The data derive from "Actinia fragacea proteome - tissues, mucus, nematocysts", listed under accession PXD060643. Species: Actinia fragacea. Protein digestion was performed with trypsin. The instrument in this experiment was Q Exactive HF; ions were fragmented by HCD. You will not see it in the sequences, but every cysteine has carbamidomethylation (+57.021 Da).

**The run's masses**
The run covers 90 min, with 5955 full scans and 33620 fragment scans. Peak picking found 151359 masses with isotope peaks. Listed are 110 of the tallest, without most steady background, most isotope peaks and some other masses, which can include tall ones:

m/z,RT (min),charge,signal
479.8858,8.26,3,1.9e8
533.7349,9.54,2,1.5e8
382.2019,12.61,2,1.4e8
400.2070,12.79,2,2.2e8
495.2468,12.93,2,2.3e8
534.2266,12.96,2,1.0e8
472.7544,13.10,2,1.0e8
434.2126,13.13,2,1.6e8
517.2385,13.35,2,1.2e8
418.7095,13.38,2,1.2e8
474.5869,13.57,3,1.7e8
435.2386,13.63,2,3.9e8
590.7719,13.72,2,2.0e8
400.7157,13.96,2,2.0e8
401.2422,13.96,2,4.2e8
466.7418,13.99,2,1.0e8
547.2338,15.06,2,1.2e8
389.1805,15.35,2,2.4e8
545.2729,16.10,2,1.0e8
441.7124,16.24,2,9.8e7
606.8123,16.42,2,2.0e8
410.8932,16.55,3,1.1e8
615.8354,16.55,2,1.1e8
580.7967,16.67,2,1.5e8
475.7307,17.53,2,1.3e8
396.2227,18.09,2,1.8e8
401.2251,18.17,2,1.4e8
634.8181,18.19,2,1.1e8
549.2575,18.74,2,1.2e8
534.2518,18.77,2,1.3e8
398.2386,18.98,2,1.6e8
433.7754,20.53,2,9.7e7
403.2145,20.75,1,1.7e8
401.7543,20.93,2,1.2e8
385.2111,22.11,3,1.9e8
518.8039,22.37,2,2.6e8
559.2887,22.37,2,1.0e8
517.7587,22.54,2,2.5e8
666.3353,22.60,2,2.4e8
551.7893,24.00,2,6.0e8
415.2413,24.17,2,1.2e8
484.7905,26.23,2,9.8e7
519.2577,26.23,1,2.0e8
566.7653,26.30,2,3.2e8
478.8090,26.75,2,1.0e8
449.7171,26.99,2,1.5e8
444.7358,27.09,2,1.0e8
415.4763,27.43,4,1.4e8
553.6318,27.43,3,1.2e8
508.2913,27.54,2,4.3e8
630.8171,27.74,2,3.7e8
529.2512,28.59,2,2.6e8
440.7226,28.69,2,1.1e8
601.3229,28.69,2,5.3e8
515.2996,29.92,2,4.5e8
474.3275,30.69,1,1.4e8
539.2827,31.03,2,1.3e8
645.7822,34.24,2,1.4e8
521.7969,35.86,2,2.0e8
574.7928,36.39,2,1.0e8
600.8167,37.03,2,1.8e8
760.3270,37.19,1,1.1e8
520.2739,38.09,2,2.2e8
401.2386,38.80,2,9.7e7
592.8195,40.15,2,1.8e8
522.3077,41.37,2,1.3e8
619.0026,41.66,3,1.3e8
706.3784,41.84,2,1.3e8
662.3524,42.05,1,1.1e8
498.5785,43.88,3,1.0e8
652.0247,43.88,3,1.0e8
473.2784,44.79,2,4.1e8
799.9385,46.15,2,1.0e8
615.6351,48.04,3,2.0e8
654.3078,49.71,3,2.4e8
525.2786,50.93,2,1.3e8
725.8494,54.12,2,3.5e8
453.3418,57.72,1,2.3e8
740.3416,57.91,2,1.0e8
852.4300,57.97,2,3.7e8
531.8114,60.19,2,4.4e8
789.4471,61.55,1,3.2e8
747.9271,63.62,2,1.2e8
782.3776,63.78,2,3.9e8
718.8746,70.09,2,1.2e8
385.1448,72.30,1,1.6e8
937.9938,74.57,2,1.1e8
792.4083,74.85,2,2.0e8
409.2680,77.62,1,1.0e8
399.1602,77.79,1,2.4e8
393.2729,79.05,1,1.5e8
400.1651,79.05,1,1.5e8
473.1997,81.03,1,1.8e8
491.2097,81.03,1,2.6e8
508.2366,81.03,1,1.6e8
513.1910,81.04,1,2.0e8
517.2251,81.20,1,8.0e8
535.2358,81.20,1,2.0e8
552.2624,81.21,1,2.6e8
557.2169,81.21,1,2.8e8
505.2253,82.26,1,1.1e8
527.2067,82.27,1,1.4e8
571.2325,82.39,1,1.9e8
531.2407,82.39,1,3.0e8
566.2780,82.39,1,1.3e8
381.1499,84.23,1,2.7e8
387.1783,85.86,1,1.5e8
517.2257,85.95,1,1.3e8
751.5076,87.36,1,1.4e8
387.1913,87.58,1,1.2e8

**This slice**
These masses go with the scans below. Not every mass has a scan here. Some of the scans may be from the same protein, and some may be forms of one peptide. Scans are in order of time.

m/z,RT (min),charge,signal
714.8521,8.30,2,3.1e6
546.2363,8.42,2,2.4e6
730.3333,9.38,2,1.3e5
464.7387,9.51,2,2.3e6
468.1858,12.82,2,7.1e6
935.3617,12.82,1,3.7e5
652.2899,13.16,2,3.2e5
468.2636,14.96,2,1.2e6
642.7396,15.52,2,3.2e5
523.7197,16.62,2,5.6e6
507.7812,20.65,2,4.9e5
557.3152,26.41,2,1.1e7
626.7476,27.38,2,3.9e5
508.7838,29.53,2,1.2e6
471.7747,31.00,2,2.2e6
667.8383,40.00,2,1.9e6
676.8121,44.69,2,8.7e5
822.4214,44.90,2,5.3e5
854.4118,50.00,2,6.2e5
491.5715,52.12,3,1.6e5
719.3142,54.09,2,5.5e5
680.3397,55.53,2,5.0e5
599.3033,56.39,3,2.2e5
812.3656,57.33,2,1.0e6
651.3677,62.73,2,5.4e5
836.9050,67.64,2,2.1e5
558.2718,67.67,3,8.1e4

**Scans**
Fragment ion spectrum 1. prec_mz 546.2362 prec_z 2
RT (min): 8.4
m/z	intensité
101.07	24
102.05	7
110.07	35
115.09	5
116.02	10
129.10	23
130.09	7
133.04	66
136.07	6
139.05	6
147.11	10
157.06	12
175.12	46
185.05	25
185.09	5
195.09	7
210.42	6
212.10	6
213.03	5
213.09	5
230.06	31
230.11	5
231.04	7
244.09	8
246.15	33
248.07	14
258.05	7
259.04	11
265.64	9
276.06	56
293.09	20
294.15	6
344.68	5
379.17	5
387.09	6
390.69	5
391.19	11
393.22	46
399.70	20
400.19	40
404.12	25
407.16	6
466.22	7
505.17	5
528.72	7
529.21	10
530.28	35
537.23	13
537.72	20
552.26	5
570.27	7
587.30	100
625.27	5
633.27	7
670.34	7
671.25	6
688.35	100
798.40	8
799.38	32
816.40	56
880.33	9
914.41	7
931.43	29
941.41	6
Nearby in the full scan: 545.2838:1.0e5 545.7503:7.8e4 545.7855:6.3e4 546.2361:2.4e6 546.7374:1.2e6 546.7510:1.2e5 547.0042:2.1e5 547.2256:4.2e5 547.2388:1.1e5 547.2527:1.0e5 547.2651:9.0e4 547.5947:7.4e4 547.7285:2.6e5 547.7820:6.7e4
Likeliest peptide: CQ[Deamidated]QSGHFAR
ID confidence: 0.50
Other candidates: CQQ[Deamidated]SGHFAR (0.45)
Same sequence; the site is what is uncertain.
Annotated peaks (top candidate): 101.07 immonium Q, 110.07 immonium H, 133.04 a1, 175.12 y1, 246.15 y2, 265.64 y4²⁺, 294.15 y5²⁺, 393.22 y3, 466.22 y8²⁺, 505.17 b4, 530.28 y4, 537.23 parent-H2O²⁺, 537.72 parent-NH3²⁺, 570.27 y5-NH3, 587.30 y5, 914.41 y8-NH3, 931.43 y8

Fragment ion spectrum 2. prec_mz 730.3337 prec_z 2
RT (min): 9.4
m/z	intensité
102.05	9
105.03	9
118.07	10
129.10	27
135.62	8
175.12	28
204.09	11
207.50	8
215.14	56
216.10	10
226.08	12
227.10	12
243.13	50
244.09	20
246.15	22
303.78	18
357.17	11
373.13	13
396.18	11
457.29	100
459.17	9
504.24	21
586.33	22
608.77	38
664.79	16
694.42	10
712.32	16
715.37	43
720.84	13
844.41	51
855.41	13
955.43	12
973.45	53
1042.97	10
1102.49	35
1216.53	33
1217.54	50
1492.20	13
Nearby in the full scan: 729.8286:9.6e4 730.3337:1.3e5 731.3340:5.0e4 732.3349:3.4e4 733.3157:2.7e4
Likeliest peptide: LENEEEEEPGKR selected as M+1
ID confidence: 0.90
Annotated peaks: 102.05 immonium E, 175.12 y1, 215.14 a2, 216.10 internal EN-CO, 226.08 internal EN-H2O, 227.10 internal EP, 243.13 b2, 244.09 internal EN, 357.17 b3, 373.13 internal ENE, 457.29 y4, 586.33 y5, 608.77 y10²⁺, 715.37 y6, 844.41 y7, 955.43 y8-H2O, 973.45 y8, 1102.49 y9, 1216.53 y10

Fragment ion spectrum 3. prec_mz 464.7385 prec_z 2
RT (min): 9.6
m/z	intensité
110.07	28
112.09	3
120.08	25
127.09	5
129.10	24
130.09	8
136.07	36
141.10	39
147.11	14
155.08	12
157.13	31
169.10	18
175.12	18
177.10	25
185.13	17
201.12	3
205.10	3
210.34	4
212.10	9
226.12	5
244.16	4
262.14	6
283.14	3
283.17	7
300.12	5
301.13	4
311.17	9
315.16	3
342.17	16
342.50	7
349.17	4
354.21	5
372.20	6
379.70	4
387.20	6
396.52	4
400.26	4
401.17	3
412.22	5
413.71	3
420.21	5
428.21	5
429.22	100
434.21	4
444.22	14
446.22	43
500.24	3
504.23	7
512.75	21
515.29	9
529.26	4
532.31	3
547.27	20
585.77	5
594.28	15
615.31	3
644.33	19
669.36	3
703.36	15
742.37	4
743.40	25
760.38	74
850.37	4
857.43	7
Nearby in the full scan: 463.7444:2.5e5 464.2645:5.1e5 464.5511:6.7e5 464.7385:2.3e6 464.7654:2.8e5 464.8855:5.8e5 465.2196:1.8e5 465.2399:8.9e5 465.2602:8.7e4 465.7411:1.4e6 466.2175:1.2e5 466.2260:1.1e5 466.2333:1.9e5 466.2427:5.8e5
Likeliest peptide: APGGVTPSDK
ID confidence: 0.99
Annotated peaks: 127.09 internal PG-CO, 129.10 y1-H2O, 130.09 y1-NH3, 141.10 a2, 147.11 y1, 155.08 internal PG, 169.10 b2, 201.12 internal VT, 212.10 internal PGG, 226.12 b3, 262.14 y2, 283.14 b4, 300.12 internal PSD, 311.17 internal PGGV, 315.16 internal GGVT, 349.17 y3, 401.17 internal TPSD, 412.22 internal PGGVT, 420.21 y9-H2O²⁺, 428.21 y4-H2O, 429.22 y9²⁺, 446.22 y4, 529.26 y5-H2O, 547.27 y5, 703.36 y7, 742.37 y8-H2O, 760.38 y8, 857.43 y9

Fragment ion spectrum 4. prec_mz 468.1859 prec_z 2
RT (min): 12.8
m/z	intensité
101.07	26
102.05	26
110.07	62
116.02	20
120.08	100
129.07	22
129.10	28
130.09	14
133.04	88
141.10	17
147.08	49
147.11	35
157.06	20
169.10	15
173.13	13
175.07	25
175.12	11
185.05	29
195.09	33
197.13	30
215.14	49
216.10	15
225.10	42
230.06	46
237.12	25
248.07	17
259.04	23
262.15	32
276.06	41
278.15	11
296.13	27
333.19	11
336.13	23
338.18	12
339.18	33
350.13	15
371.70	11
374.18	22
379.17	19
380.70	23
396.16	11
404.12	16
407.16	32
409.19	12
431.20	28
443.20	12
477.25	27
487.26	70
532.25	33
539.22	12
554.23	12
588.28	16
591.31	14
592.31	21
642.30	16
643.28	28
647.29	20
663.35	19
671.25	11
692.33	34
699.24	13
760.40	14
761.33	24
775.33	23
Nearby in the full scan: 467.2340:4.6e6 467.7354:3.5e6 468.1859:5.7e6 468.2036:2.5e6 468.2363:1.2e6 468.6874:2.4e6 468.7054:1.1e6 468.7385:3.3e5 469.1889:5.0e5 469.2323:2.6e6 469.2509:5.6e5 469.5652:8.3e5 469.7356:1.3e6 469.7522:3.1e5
Likeliest peptide: CNETGHFA
ID confidence: 0.95
Annotated peaks: 102.05 immonium E, 110.07 immonium H, 120.08 immonium F, 133.04 a1, 237.12 y2, 296.13 internal TGH, 350.13 b6²⁺, 374.18 y3, 404.12 b3, 431.20 y4, 443.20 internal TGHF, 532.25 y5, 643.28 y6-H2O, 671.25 a6, 699.24 b6, 775.33 y7

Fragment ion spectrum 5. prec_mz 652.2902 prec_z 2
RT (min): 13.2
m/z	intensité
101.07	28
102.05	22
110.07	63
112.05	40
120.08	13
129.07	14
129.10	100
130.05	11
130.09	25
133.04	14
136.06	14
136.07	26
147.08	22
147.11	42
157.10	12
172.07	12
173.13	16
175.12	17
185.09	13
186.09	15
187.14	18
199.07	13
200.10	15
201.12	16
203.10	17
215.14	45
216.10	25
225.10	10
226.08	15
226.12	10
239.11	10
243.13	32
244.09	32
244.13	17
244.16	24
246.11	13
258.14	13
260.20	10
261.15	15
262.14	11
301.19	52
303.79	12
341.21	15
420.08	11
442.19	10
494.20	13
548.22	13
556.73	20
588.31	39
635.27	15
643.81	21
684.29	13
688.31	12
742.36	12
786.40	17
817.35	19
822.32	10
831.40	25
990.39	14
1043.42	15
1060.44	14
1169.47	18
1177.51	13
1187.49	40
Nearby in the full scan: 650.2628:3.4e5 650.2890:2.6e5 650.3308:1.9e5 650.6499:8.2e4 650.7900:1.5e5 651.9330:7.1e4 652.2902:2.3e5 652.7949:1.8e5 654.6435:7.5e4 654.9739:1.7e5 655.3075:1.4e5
Likeliest peptide: LENEEEEEPGK selected as M+1
ID confidence: 0.99
Annotated peaks: 102.05 immonium E, 129.10 y1-H2O, 130.09 y1-NH3, 147.11 y1, 215.14 a2, 243.13 b2, 301.19 y3, 688.31 y6, 817.35 y7, 1043.42 y9-NH3, 1060.44 y9

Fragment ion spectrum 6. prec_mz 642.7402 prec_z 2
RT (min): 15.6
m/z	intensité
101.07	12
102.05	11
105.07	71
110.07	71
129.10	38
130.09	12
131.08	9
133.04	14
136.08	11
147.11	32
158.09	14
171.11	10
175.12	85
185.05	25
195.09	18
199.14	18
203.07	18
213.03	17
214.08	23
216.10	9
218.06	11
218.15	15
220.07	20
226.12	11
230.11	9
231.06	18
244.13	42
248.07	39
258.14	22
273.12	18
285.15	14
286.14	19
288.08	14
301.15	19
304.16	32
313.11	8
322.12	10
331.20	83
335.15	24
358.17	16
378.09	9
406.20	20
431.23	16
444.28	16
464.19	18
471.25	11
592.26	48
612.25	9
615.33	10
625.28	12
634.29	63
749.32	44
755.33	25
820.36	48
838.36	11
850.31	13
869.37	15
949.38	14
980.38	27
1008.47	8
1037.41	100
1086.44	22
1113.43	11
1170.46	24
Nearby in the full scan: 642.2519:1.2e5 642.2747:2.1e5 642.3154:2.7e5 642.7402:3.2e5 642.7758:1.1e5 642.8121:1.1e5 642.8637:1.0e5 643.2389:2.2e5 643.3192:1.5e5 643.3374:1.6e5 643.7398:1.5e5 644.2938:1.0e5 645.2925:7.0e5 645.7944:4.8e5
Likeliest peptide: SCGCADGLECR
ID confidence: 0.99
Annotated peaks: 102.05 immonium E, 133.04 immonium C(cam), 158.09 y1-NH3, 175.12 y1, 220.07 a2, 248.07 b2, 286.14 internal DGL, 335.15 y2, 378.09 internal CGC, 464.19 y3, 634.29 y5, 749.32 y6, 820.36 y7, 980.38 y8, 1037.41 y9

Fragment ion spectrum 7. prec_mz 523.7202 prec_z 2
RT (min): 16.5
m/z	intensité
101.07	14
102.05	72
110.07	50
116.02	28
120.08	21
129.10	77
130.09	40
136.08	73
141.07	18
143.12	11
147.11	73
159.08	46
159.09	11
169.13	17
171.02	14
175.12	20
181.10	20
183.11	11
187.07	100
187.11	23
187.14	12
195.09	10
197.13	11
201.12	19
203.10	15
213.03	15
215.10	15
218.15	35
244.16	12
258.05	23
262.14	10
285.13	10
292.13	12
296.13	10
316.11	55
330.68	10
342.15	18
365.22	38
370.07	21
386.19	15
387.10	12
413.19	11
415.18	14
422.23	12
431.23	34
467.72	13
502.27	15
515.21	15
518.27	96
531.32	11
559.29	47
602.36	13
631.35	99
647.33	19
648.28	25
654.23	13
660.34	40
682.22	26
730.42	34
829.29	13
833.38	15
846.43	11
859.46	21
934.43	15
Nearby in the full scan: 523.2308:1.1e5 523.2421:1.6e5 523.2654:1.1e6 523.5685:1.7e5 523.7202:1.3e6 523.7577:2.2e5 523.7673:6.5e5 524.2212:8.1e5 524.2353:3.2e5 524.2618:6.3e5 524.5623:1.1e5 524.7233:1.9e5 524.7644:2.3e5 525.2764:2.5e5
Likeliest peptide: CN[Ammonia-loss]ETGHFAK
ID confidence: 0.75
Annotated peaks: 102.05 immonium E, 110.07 immonium H, 120.08 immonium F, 129.10 y1-H2O, 130.09 y1-NH3, 147.11 y1, 201.12 y2-NH3, 218.15 y2, 258.05 b2, 296.13 internal TGH, 330.68 y6²⁺, 342.15 internal GHF, 365.22 y3, 370.07 b3-NH3, 386.19 y7-H2O²⁺, 387.10 b3, 413.19 internal GHFA, 502.27 y4, 515.21 parent-NH3²⁺, 559.29 y5, 654.23 a6, 660.34 y6, 682.22 b6, 829.29 b7

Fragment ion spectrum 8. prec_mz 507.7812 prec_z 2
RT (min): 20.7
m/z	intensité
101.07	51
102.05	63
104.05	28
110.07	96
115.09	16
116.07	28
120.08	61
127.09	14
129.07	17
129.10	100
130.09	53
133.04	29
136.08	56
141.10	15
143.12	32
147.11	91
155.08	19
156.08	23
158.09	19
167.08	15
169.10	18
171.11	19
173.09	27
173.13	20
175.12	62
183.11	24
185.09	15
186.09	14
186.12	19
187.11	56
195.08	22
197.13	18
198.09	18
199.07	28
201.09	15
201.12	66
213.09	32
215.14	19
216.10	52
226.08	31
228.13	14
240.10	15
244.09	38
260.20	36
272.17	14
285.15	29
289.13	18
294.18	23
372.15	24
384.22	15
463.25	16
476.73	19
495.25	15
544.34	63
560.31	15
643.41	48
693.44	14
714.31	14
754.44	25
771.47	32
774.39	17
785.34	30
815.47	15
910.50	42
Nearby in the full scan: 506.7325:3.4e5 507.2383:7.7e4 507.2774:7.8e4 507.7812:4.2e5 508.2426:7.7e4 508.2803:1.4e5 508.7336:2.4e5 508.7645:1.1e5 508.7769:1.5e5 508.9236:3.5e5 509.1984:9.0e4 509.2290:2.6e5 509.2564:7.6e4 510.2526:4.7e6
Likeliest peptide: NEQVANVIK
ID confidence: 0.99
Annotated peaks: 101.07 immonium Q, 102.05 immonium E, 129.10 y1-H2O, 130.09 y1-NH3, 147.11 y1, 216.10 a2, 226.08 b2-H2O, 244.09 b2, 260.20 y2, 285.15 internal VAN, 372.15 b3, 384.22 internal VANV, 544.34 y5, 643.41 y6, 754.44 y7-NH3, 771.47 y7

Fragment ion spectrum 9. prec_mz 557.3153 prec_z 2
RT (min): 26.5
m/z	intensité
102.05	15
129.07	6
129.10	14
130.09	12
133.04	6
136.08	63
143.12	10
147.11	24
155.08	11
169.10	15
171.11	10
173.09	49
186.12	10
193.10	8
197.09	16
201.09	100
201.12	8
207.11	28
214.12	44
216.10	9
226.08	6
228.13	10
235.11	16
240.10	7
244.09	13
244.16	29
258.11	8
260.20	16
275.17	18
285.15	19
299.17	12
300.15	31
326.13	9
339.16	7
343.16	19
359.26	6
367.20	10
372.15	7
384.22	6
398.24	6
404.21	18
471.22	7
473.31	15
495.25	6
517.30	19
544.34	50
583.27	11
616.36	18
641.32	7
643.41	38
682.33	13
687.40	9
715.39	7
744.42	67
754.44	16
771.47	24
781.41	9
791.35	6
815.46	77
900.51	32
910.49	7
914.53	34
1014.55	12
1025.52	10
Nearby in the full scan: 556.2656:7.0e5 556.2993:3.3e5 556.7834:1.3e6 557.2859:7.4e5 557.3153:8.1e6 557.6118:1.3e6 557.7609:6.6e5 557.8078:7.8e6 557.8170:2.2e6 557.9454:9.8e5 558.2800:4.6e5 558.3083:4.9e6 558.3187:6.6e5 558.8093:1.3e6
Against scan 8, this peptide measures about 99.07 Da heavier. The peaks in common include that scan's y1, y2, y5, y6 and y7. Shifted by that mass: that scan's b2 to 343.16 (b3 here), b3 to 471.22 (b4 here).
Likeliest peptide: VNEQVANVIK
ID confidence: 0.99
Annotated peaks: 102.05 immonium E, 129.10 y1-H2O, 130.09 y1-NH3, 147.11 y1, 186.12 a2, 197.09 b2-NH3, 214.12 b2, 260.20 y2, 285.15 internal VAN, 299.17 internal QVA, 326.13 b3-NH3, 343.16 b3, 359.26 y3, 372.15 internal NEQ, 384.22 internal VANV, 398.24 internal ANVI, 471.22 b4, 473.31 y4, 544.34 y5, 641.32 b6, 643.41 y6, 754.44 y7-NH3, 771.47 y7, 900.51 y8, 1014.55 y9

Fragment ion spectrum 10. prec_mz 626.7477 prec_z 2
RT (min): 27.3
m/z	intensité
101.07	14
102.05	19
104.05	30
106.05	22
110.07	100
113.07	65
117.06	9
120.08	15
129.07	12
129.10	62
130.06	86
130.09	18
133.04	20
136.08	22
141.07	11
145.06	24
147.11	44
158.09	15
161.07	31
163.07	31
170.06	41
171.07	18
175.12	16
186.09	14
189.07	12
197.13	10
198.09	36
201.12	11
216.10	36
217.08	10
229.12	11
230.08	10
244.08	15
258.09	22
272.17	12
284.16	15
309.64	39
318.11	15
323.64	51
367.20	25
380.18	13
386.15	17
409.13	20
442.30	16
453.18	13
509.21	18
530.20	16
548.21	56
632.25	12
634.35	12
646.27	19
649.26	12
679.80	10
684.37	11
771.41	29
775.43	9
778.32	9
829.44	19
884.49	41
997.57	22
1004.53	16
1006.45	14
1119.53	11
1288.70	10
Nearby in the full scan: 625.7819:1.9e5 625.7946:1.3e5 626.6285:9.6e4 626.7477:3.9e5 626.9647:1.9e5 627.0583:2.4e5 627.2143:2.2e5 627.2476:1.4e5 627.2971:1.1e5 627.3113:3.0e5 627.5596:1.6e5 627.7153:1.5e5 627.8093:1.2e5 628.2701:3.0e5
Likeliest peptide: GSALDCTPCGAGS
ID confidence: 0.99
Annotated peaks: 106.05 y1, 133.04 immonium C(cam), 145.06 b2, 163.07 y2, 198.09 b3-H2O, 216.10 b3, 530.20 y6-H2O, 548.21 y6, 649.26 y7

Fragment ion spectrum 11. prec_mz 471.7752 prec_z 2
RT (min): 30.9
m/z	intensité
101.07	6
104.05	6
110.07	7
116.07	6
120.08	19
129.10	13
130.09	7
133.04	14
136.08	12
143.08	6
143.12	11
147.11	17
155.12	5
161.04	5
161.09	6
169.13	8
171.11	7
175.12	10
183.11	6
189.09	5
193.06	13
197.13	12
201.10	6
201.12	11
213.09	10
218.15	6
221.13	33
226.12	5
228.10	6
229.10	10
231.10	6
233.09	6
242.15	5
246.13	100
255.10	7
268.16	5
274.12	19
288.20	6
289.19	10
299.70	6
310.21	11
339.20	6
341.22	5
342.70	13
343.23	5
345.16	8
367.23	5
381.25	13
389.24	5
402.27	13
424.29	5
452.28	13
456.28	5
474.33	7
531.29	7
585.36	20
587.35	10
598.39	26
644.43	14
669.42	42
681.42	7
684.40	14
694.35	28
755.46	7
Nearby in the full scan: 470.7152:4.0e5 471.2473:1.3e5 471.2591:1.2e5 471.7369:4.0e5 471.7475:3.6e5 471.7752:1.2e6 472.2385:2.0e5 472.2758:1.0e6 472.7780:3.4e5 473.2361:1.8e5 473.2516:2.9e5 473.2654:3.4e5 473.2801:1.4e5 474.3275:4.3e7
Likeliest peptide: CIAPVLAAK
ID confidence: 0.99
Annotated peaks: 129.10 y1-H2O, 130.09 y1-NH3, 133.04 a1, 147.11 y1, 201.12 y2-NH3, 218.15 y2, 246.13 a2, 268.16 internal APV, 274.12 b2, 289.19 y3, 299.70 y6²⁺, 310.21 internal PVL, 345.16 b3, 381.25 internal IAPV, 402.27 y4, 452.28 internal PVLAA, 598.39 y6, 669.42 y7

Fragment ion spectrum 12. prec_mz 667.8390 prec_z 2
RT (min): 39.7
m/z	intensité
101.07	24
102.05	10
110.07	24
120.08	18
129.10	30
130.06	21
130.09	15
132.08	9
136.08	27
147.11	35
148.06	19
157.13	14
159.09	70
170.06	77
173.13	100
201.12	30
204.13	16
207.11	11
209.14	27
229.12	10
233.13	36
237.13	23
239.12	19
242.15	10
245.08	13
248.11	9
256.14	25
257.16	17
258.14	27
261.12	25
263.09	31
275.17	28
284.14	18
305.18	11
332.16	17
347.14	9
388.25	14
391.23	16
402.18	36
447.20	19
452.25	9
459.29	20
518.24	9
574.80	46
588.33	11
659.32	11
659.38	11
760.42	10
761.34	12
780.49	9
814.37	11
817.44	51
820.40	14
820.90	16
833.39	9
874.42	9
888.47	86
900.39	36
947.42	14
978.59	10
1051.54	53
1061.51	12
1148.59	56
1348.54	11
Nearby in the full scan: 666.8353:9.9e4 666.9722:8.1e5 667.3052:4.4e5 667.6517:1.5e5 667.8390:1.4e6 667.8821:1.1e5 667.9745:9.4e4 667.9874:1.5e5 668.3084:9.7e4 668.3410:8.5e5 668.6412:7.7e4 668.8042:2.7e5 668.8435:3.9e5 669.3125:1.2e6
Likeliest peptide: WPYAGTAEAIQK
ID confidence: 0.99
Annotated peaks: 101.07 immonium Q, 102.05 immonium E, 129.10 y1-H2O, 130.09 y1-NH3, 136.08 immonium Y, 147.11 y1, 159.09 immonium W, 233.13 internal PY-CO, 242.15 internal IQ, 256.14 a2, 257.16 y2-H2O, 258.14 y2-NH3, 261.12 internal PY, 275.17 y2, 284.14 b2, 332.16 internal PYA, 388.25 y3, 447.20 b3, 459.29 y4, 518.24 b4, 574.80 y11²⁺, 588.33 y5, 760.42 y7, 817.44 y8, 888.47 y9, 947.42 b9, 1051.54 y10, 1148.59 y11

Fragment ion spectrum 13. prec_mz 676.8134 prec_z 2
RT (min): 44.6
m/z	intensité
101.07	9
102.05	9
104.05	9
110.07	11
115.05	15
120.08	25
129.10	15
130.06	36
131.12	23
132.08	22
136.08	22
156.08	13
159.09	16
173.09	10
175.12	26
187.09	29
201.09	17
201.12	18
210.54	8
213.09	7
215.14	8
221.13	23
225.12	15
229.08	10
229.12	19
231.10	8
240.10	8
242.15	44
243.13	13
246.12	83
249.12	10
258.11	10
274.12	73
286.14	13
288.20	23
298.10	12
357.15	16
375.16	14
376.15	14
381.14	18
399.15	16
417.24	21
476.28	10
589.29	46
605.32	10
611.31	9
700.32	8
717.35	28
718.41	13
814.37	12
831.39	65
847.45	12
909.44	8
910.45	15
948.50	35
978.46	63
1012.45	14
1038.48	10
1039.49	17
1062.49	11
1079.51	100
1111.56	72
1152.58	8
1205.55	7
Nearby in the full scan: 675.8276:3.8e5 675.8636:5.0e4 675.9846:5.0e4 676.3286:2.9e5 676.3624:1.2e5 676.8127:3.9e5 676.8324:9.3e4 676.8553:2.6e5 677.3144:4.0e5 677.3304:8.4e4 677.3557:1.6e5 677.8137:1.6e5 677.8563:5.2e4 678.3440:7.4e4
Likeliest peptide: SWTFNQGDELR
ID confidence: 0.99
Annotated peaks: 101.07 immonium Q, 102.05 immonium E, 120.08 immonium F, 159.09 immonium W, 175.12 y1, 215.14 internal EL-CO, 221.13 internal TF-CO, 225.12 internal EL-H2O, 243.13 internal EL, 246.12 a2, 249.12 internal TF, 274.12 b2, 288.20 y2, 357.15 b3-H2O, 375.16 b3, 417.24 y3, 589.29 y5, 700.32 y6-NH3, 717.35 y6, 814.37 y7-NH3, 831.39 y7, 978.46 y8, 1062.49 y9-NH3, 1079.51 y9

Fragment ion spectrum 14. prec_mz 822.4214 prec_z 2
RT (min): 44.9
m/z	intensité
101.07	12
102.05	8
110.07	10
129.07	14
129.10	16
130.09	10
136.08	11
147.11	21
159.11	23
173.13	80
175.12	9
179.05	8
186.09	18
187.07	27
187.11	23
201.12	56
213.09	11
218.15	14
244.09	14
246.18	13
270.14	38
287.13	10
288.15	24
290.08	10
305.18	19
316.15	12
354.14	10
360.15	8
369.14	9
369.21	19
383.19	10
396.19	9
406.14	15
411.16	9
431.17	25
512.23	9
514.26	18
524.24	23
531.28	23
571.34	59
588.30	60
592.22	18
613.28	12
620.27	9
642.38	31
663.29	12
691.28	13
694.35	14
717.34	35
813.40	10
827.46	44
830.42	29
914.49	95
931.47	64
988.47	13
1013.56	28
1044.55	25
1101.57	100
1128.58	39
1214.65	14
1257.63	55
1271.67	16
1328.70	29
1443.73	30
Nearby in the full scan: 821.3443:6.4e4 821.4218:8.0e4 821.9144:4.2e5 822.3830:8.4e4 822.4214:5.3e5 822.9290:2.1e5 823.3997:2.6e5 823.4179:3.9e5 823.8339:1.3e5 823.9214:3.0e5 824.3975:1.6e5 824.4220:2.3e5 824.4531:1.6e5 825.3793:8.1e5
Likeliest peptide: TVSVEDVSGQAPDIVK
ID confidence: 0.99
Annotated peaks: 101.07 immonium Q, 102.05 immonium E, 129.10 y1-H2O, 130.09 y1-NH3, 147.11 y1, 159.11 internal VS-CO, 173.13 a2, 186.09 internal GQ, 187.11 internal VS, 201.12 b2, 213.09 internal PD, 246.18 y2, 270.14 b3-H2O, 288.15 b3, 316.15 internal SVE, 369.21 b4-H2O, 431.17 internal SVED, 571.34 y5, 613.28 b6-H2O, 642.38 y6, 827.46 y8, 914.49 y9, 1013.56 y10, 1128.58 y11, 1257.63 y12, 1443.73 y14

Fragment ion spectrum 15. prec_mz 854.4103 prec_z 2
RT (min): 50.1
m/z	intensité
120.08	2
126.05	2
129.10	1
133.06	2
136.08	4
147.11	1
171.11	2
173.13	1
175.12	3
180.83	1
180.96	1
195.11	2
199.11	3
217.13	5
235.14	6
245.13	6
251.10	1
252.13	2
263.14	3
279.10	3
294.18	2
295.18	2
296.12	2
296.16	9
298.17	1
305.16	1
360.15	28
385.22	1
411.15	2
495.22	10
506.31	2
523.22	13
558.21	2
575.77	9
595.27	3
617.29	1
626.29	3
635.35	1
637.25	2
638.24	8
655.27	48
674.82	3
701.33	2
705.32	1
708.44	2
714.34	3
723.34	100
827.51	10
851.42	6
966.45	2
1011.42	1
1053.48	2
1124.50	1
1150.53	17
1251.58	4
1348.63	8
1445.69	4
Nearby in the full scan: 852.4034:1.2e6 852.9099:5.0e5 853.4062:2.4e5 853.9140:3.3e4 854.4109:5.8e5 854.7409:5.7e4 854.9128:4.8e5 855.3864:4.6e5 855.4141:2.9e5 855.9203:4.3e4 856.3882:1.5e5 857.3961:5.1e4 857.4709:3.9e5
Likeliest peptide: YVPPTPSDSEEAIFR
ID confidence: 0.99
Annotated peaks: 120.08 immonium F, 136.08 immonium Y, 171.11 internal PT-CO, 175.12 y1, 195.11 internal PP, 199.11 internal PT, 235.14 a2, 245.13 b2-H2O, 263.14 b2, 294.18 internal VPP, 296.16 internal PPT, 305.16 y2-NH3, 506.31 y4, 575.77 y10²⁺, 595.27 internal PPTPSD, 617.29 y11-H2O²⁺, 626.29 y11²⁺, 635.35 y5, 674.82 y12²⁺, 714.34 y13-H2O²⁺, 723.34 y13²⁺, 851.42 y7, 966.45 y8, 1053.48 y9, 1150.53 y10, 1251.58 y11, 1348.63 y12, 1445.69 y13

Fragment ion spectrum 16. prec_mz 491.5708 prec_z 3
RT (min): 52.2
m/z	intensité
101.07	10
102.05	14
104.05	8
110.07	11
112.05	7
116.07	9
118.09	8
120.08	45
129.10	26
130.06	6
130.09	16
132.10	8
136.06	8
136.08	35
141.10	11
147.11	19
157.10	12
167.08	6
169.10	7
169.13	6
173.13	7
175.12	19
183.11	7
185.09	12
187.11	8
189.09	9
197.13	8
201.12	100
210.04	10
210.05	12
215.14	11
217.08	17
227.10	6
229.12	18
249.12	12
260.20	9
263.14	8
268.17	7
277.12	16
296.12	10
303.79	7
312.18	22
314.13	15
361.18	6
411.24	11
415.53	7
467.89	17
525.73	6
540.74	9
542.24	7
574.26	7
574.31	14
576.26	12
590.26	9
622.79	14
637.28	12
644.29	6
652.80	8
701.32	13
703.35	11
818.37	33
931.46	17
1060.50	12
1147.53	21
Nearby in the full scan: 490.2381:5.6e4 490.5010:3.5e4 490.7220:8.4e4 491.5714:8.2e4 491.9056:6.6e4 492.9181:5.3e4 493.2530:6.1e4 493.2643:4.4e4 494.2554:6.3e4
Likeliest peptide: DLPSEIDEYVHR
ID confidence: 0.99
Annotated peaks: 102.05 immonium E, 110.07 immonium H, 136.08 immonium Y, 157.10 internal PS-CO, 167.08 internal PS-H2O, 175.12 y1, 185.09 internal PS, 189.09 internal SE-CO, 201.12 a2, 217.08 internal SE, 229.12 b2, 263.14 internal YV, 296.12 internal PSE-H2O, 312.18 y2, 314.13 internal PSE, 411.24 y3, 415.53 y10³⁺, 542.24 b5, 574.26 y9²⁺, 574.31 y4, 622.79 y10²⁺, 703.35 y5, 818.37 y6, 931.46 y7, 1060.50 y8, 1147.53 y9

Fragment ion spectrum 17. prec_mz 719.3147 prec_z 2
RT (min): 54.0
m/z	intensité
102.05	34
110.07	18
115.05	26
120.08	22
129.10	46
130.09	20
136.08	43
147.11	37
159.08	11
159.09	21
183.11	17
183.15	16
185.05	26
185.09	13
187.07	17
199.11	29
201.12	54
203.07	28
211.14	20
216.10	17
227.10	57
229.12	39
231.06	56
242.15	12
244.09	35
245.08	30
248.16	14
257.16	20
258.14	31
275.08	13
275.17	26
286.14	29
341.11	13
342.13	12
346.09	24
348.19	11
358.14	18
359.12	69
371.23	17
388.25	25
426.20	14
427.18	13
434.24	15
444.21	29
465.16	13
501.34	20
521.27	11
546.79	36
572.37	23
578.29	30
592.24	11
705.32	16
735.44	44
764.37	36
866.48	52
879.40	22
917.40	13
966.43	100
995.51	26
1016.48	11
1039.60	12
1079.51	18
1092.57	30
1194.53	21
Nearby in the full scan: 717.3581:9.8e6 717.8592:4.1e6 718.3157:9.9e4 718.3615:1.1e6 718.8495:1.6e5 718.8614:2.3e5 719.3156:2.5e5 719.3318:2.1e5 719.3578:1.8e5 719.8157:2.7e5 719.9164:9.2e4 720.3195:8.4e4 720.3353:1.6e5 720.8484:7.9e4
Likeliest peptide: GGEDISDWGSWTK
ID confidence: 0.99
Annotated peaks: 102.05 immonium E, 115.05 b2, 129.10 y1-H2O, 130.09 y1-NH3, 147.11 y1, 159.09 immonium W, 216.10 a3, 244.09 b3, 248.16 y2, 341.11 b4-H2O, 359.12 b4, 434.24 y3, 521.27 y4, 578.29 y5, 764.37 y6, 879.40 y7, 966.43 y8, 1079.51 y9, 1194.53 y10

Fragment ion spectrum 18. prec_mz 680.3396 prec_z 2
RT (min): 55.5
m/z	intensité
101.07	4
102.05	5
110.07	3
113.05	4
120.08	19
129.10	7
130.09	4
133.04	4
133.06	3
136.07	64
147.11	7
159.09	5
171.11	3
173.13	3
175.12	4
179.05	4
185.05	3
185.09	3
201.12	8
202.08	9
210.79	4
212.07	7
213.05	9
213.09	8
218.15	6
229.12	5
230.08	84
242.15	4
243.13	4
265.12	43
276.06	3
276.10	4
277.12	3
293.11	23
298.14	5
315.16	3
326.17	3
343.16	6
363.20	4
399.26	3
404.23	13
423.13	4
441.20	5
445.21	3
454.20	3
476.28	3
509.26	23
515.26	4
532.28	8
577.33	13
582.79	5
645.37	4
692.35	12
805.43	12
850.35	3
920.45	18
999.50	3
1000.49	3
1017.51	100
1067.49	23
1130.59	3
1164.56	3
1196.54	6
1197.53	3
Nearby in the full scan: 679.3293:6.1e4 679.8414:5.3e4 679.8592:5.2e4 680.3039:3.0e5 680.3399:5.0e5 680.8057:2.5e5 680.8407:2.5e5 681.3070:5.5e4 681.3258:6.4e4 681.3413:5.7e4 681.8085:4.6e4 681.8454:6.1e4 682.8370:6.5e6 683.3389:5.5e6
Likeliest peptide: DNLPDLDTLTSR
ID confidence: 0.99
Annotated peaks: 175.12 y1, 185.09 internal PD-CO, 201.12 internal DL-CO, 202.08 a2, 212.07 b2-H2O, 213.05 b2-NH3, 213.09 internal PD, 229.12 internal DL, 230.08 b2, 315.16 a3, 326.17 internal LPD, 343.16 b3, 363.20 y3, 441.20 internal PDLD, 476.28 y4, 509.26 y9²⁺, 577.33 y5, 692.35 y6, 999.50 y9-H2O, 1000.49 y9-NH3, 1017.51 y9

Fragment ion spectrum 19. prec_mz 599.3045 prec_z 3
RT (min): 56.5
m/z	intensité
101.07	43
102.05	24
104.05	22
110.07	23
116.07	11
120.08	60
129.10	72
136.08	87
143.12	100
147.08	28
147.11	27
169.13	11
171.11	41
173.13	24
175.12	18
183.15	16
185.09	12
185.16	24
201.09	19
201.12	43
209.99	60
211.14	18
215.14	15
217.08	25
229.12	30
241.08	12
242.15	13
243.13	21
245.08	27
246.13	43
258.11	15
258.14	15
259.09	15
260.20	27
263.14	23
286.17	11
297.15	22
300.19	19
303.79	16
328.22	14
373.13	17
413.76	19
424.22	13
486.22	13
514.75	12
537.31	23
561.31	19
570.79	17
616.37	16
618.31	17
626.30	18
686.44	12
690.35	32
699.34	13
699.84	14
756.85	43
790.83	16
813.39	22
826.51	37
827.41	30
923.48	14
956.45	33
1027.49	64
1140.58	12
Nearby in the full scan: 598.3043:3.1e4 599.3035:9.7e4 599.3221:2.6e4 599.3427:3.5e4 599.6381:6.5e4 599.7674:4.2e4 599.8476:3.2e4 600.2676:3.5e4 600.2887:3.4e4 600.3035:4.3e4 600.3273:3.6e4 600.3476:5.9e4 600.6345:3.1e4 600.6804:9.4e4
Likeliest peptide: GLIDEQIAEHELAMAR
ID confidence: 0.99
Annotated peaks: 101.07 immonium Q, 102.05 immonium E, 104.05 immonium M, 110.07 immonium H, 143.12 a2, 171.11 b2, 175.12 y1, 373.13 internal DEQ, 486.22 internal IDEQ, 561.31 y5, 570.79 y10²⁺, 626.30 y11-NH3²⁺, 690.35 y6, 699.34 y12²⁺, 699.84 y12²⁺ M+1, 756.85 y13²⁺, 813.39 y14²⁺, 827.41 y7, 956.45 y8, 1027.49 y9, 1140.58 y10

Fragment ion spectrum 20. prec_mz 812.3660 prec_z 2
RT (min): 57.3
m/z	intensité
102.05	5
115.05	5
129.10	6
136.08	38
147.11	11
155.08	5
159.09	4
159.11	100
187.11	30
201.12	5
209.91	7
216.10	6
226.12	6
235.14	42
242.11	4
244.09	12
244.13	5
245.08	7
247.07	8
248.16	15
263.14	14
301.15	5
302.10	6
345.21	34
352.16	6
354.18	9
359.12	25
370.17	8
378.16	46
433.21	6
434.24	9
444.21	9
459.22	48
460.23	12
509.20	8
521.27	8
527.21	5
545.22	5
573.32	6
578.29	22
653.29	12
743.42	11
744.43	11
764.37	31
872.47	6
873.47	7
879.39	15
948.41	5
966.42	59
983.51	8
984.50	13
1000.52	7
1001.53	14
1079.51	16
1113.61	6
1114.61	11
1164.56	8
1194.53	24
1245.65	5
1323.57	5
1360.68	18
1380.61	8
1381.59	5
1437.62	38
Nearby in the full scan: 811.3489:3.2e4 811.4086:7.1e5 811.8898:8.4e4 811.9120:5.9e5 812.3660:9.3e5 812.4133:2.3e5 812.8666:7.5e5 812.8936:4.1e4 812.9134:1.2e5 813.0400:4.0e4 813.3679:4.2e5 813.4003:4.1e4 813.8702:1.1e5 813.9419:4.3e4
Relative to scan 17, the neutral mass is about 186.10 Da heavier. Recurring here: scan 17's y3, y4, y5, y6, y7, y8, y9 and y10. Moved by the same mass: scan 17's b2 to 301.15 (b4 here), b4 to 545.22 (b6 here).
Likeliest peptide: SVGGEDISDWGSWTK
ID confidence: 0.99
Annotated peaks: 102.05 immonium E, 115.05 internal GG, 129.10 y1-H2O, 147.11 y1, 159.09 immonium W, 159.11 a2, 187.11 b2, 201.12 internal IS, 226.12 b3-H2O, 244.09 internal GGE, 244.13 b3, 245.08 internal ED, 248.16 y2, 301.15 b4, 302.10 internal GED, 359.12 internal GGED, 434.24 y3, 521.27 y4, 527.21 b6-H2O, 545.22 b6, 578.29 y5, 653.29 y11-H2O²⁺, 764.37 y6, 879.39 y7, 948.41 y8-H2O, 966.42 y8, 1079.51 y9, 1194.53 y10, 1323.57 y11, 1380.61 y12, 1437.62 y13

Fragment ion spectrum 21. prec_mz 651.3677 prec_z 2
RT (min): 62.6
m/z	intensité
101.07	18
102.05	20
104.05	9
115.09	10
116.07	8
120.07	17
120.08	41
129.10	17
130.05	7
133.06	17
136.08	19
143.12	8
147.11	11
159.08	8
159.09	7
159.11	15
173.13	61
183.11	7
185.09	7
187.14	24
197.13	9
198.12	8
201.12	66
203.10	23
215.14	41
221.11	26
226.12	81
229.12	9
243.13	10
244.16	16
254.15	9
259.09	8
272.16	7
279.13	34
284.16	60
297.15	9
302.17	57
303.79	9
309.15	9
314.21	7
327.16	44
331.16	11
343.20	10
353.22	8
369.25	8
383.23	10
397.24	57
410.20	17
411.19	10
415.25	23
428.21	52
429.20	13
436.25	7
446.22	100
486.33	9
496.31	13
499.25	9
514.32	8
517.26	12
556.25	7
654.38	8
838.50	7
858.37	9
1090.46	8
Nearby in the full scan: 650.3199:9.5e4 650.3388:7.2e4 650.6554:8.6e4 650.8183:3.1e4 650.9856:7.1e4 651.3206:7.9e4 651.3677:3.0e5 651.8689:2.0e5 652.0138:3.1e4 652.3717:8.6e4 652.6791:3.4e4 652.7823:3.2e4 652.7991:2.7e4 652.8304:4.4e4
Likeliest peptide: SITLVGTLAPQTT
ID confidence: 0.99
Annotated peaks: 101.07 immonium Q, 102.05 y1-H2O, 120.07 y1, 159.08 internal GT, 173.13 a2, 183.11 b2-H2O, 187.14 internal IT-CO, 197.13 internal IT-H2O, 198.12 internal PQ-CO, 201.12 b2, 203.10 y2-H2O, 215.14 internal IT, 221.11 y2, 226.12 internal PQ, 254.15 internal GTL-H2O, 272.16 internal GTL, 284.16 b3-H2O, 297.15 internal APQ, 302.17 b3, 309.15 internal PQT-H2O, 314.21 internal TLV, 327.16 internal PQT, 331.16 y3-H2O, 343.20 internal GTLA, 383.23 internal TLAP, 397.24 b4-H2O, 415.25 b4, 428.21 y4-H2O, 429.20 y4-NH3, 446.22 y4, 486.33 a5, 496.31 b5-H2O, 499.25 y5-H2O, 514.32 b5, 517.26 y5, 654.38 b7-H2O, 838.50 b9-H2O

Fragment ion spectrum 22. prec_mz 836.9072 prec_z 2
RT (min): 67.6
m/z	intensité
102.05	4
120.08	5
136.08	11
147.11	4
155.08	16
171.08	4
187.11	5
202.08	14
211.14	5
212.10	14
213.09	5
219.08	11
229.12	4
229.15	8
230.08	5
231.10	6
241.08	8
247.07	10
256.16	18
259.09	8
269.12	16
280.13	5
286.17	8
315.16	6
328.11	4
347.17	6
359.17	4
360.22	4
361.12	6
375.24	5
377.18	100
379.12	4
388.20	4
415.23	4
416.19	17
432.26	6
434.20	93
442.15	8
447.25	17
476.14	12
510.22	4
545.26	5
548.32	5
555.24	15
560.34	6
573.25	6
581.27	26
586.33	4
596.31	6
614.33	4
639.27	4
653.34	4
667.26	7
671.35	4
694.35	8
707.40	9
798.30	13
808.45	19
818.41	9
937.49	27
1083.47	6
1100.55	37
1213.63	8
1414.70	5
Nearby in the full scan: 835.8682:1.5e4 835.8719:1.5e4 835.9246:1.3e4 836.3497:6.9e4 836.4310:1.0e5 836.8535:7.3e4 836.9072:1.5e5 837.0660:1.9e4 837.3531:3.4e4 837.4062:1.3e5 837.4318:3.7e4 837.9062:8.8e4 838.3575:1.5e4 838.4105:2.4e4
Likeliest peptide: EESNLYETFLSNVK
ID confidence: 0.99
Annotated peaks: 102.05 a1, 120.08 immonium F, 136.08 immonium Y, 147.11 y1, 229.15 y2-NH3, 231.10 a2, 241.08 b2-H2O, 259.09 b2, 315.16 internal SNL, 328.11 b3-H2O, 360.22 y3, 442.15 b4-H2O, 447.25 y4, 545.26 a5, 555.24 b5-H2O, 560.34 y5, 573.25 b5, 707.40 y6, 808.45 y7, 937.49 y8, 1100.55 y9, 1213.63 y10, 1414.70 y12

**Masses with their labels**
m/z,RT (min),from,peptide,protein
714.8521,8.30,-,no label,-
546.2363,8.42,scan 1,CQ[Deamidated]QSGHFAR (site uncertain),RNA helicase (A0A6P8I1J2)
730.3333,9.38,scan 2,LENEEEEEPGKR selected as M+1,Uncharacterized protein LOC116303313 (A0A6P8IQZ6)
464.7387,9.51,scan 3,APGGVTPSDK,Apoptosis regulator BAX-like (A0A6P8H834)
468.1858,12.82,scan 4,CNETGHFA,RNA helicase (A0A6P8I1J2)
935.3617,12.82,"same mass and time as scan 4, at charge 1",CNETGHFA,RNA helicase (A0A6P8I1J2)
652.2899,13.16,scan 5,LENEEEEEPGK selected as M+1,Uncharacterized protein LOC116303313 (A0A6P8IQZ6)
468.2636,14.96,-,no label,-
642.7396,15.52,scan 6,SCGCADGLECR,Uncharacterized protein LOC116303313 (A0A6P8IQZ6)
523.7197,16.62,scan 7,CN[Ammonia-loss]ETGHFAK (uncertain),"RNA helicase (A0A6P8I1J2), if the peptide is right"
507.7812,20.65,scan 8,NEQVANVIK,"ES1 protein homolog, mitochondrial-like (A0A6P8HR42)"
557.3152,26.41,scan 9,VNEQVANVIK,"ES1 protein homolog, mitochondrial-like (A0A6P8HR42)"
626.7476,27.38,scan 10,GSALDCTPCGAGS,UPF0577 protein KIAA1324-like (A0A6P8HVN7)
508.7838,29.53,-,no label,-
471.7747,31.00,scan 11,CIAPVLAAK,"ES1 protein homolog, mitochondrial-like (A0A6P8HR42)"
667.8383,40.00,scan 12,WPYAGTAEAIQK,"ES1 protein homolog, mitochondrial-like (A0A6P8HR42)"
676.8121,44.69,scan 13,SWTFNQGDELR,UPF0577 protein KIAA1324-like (A0A6P8HVN7)
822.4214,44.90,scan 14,TVSVEDVSGQAPDIVK,Apoptosis regulator BAX-like (A0A6P8H834)
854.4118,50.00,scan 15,YVPPTPSDSEEAIFR,RNA helicase (A0A6P8I1J2)
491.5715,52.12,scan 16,DLPSEIDEYVHR,RNA helicase (A0A6P8I1J2)
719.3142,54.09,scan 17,GGEDISDWGSWTK,UPF0577 protein KIAA1324-like (A0A6P8HVN7)
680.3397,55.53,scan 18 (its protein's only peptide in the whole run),DNLPDLDTLTSR,Sperm-associated antigen 17-like isoform X1 (A0A6P8HDG3) (rests on one peptide)
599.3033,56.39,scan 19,GLIDEQIAEHELAMAR,Uncharacterized protein LOC116303040 (A0A6P8INE8)
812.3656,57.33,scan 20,SVGGEDISDWGSWTK,UPF0577 protein KIAA1324-like (A0A6P8HVN7)
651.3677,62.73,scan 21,SITLVGTLAPQTT,UPF0577 protein KIAA1324-like (A0A6P8HVN7)
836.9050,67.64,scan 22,EESNLYETFLSNVK,RNA helicase (A0A6P8I1J2)
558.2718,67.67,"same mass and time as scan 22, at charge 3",EESNLYETFLSNVK,RNA helicase (A0A6P8I1J2)

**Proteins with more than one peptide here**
- Scans 1, 4, 15, 16 and 22: 5 peptides of RNA helicase (LOC116298175, A0A6P8I1J2, Actinia tenebrosa). These scans cover residues 162-170, 244-251, 271-285, 316-329 and 640-651 of its 754 residues. Scan 7 may belong here too.
- Scans 2, 5 and 6: 3 peptides of Uncharacterized protein LOC116303313 (LOC116303313, A0A6P8IQZ6, Actinia tenebrosa). These scans cover residues 63-73 and 102-113 of its 190 residues.
- Scans 3 and 14: 2 peptides of Apoptosis regulator BAX-like (LOC116286506, A0A6P8H834, Actinia tenebrosa). These scans cover residues 2-11 and 30-45 of its 211 residues.
- Scans 8, 9, 11 and 12: 4 peptides of ES1 protein homolog, mitochondrial-like (LOC116292009, A0A6P8HR42, Actinia tenebrosa). These scans cover residues 137-146, 159-167 and 187-198 of its 250 residues.
- Scans 10, 13, 17, 20 and 21: 5 peptides of UPF0577 protein KIAA1324-like (LOC116295656, A0A6P8HVN7, Actinia tenebrosa). These scans cover residues 91-105, 248-260, 562-572 and 593-605 of its 994 residues.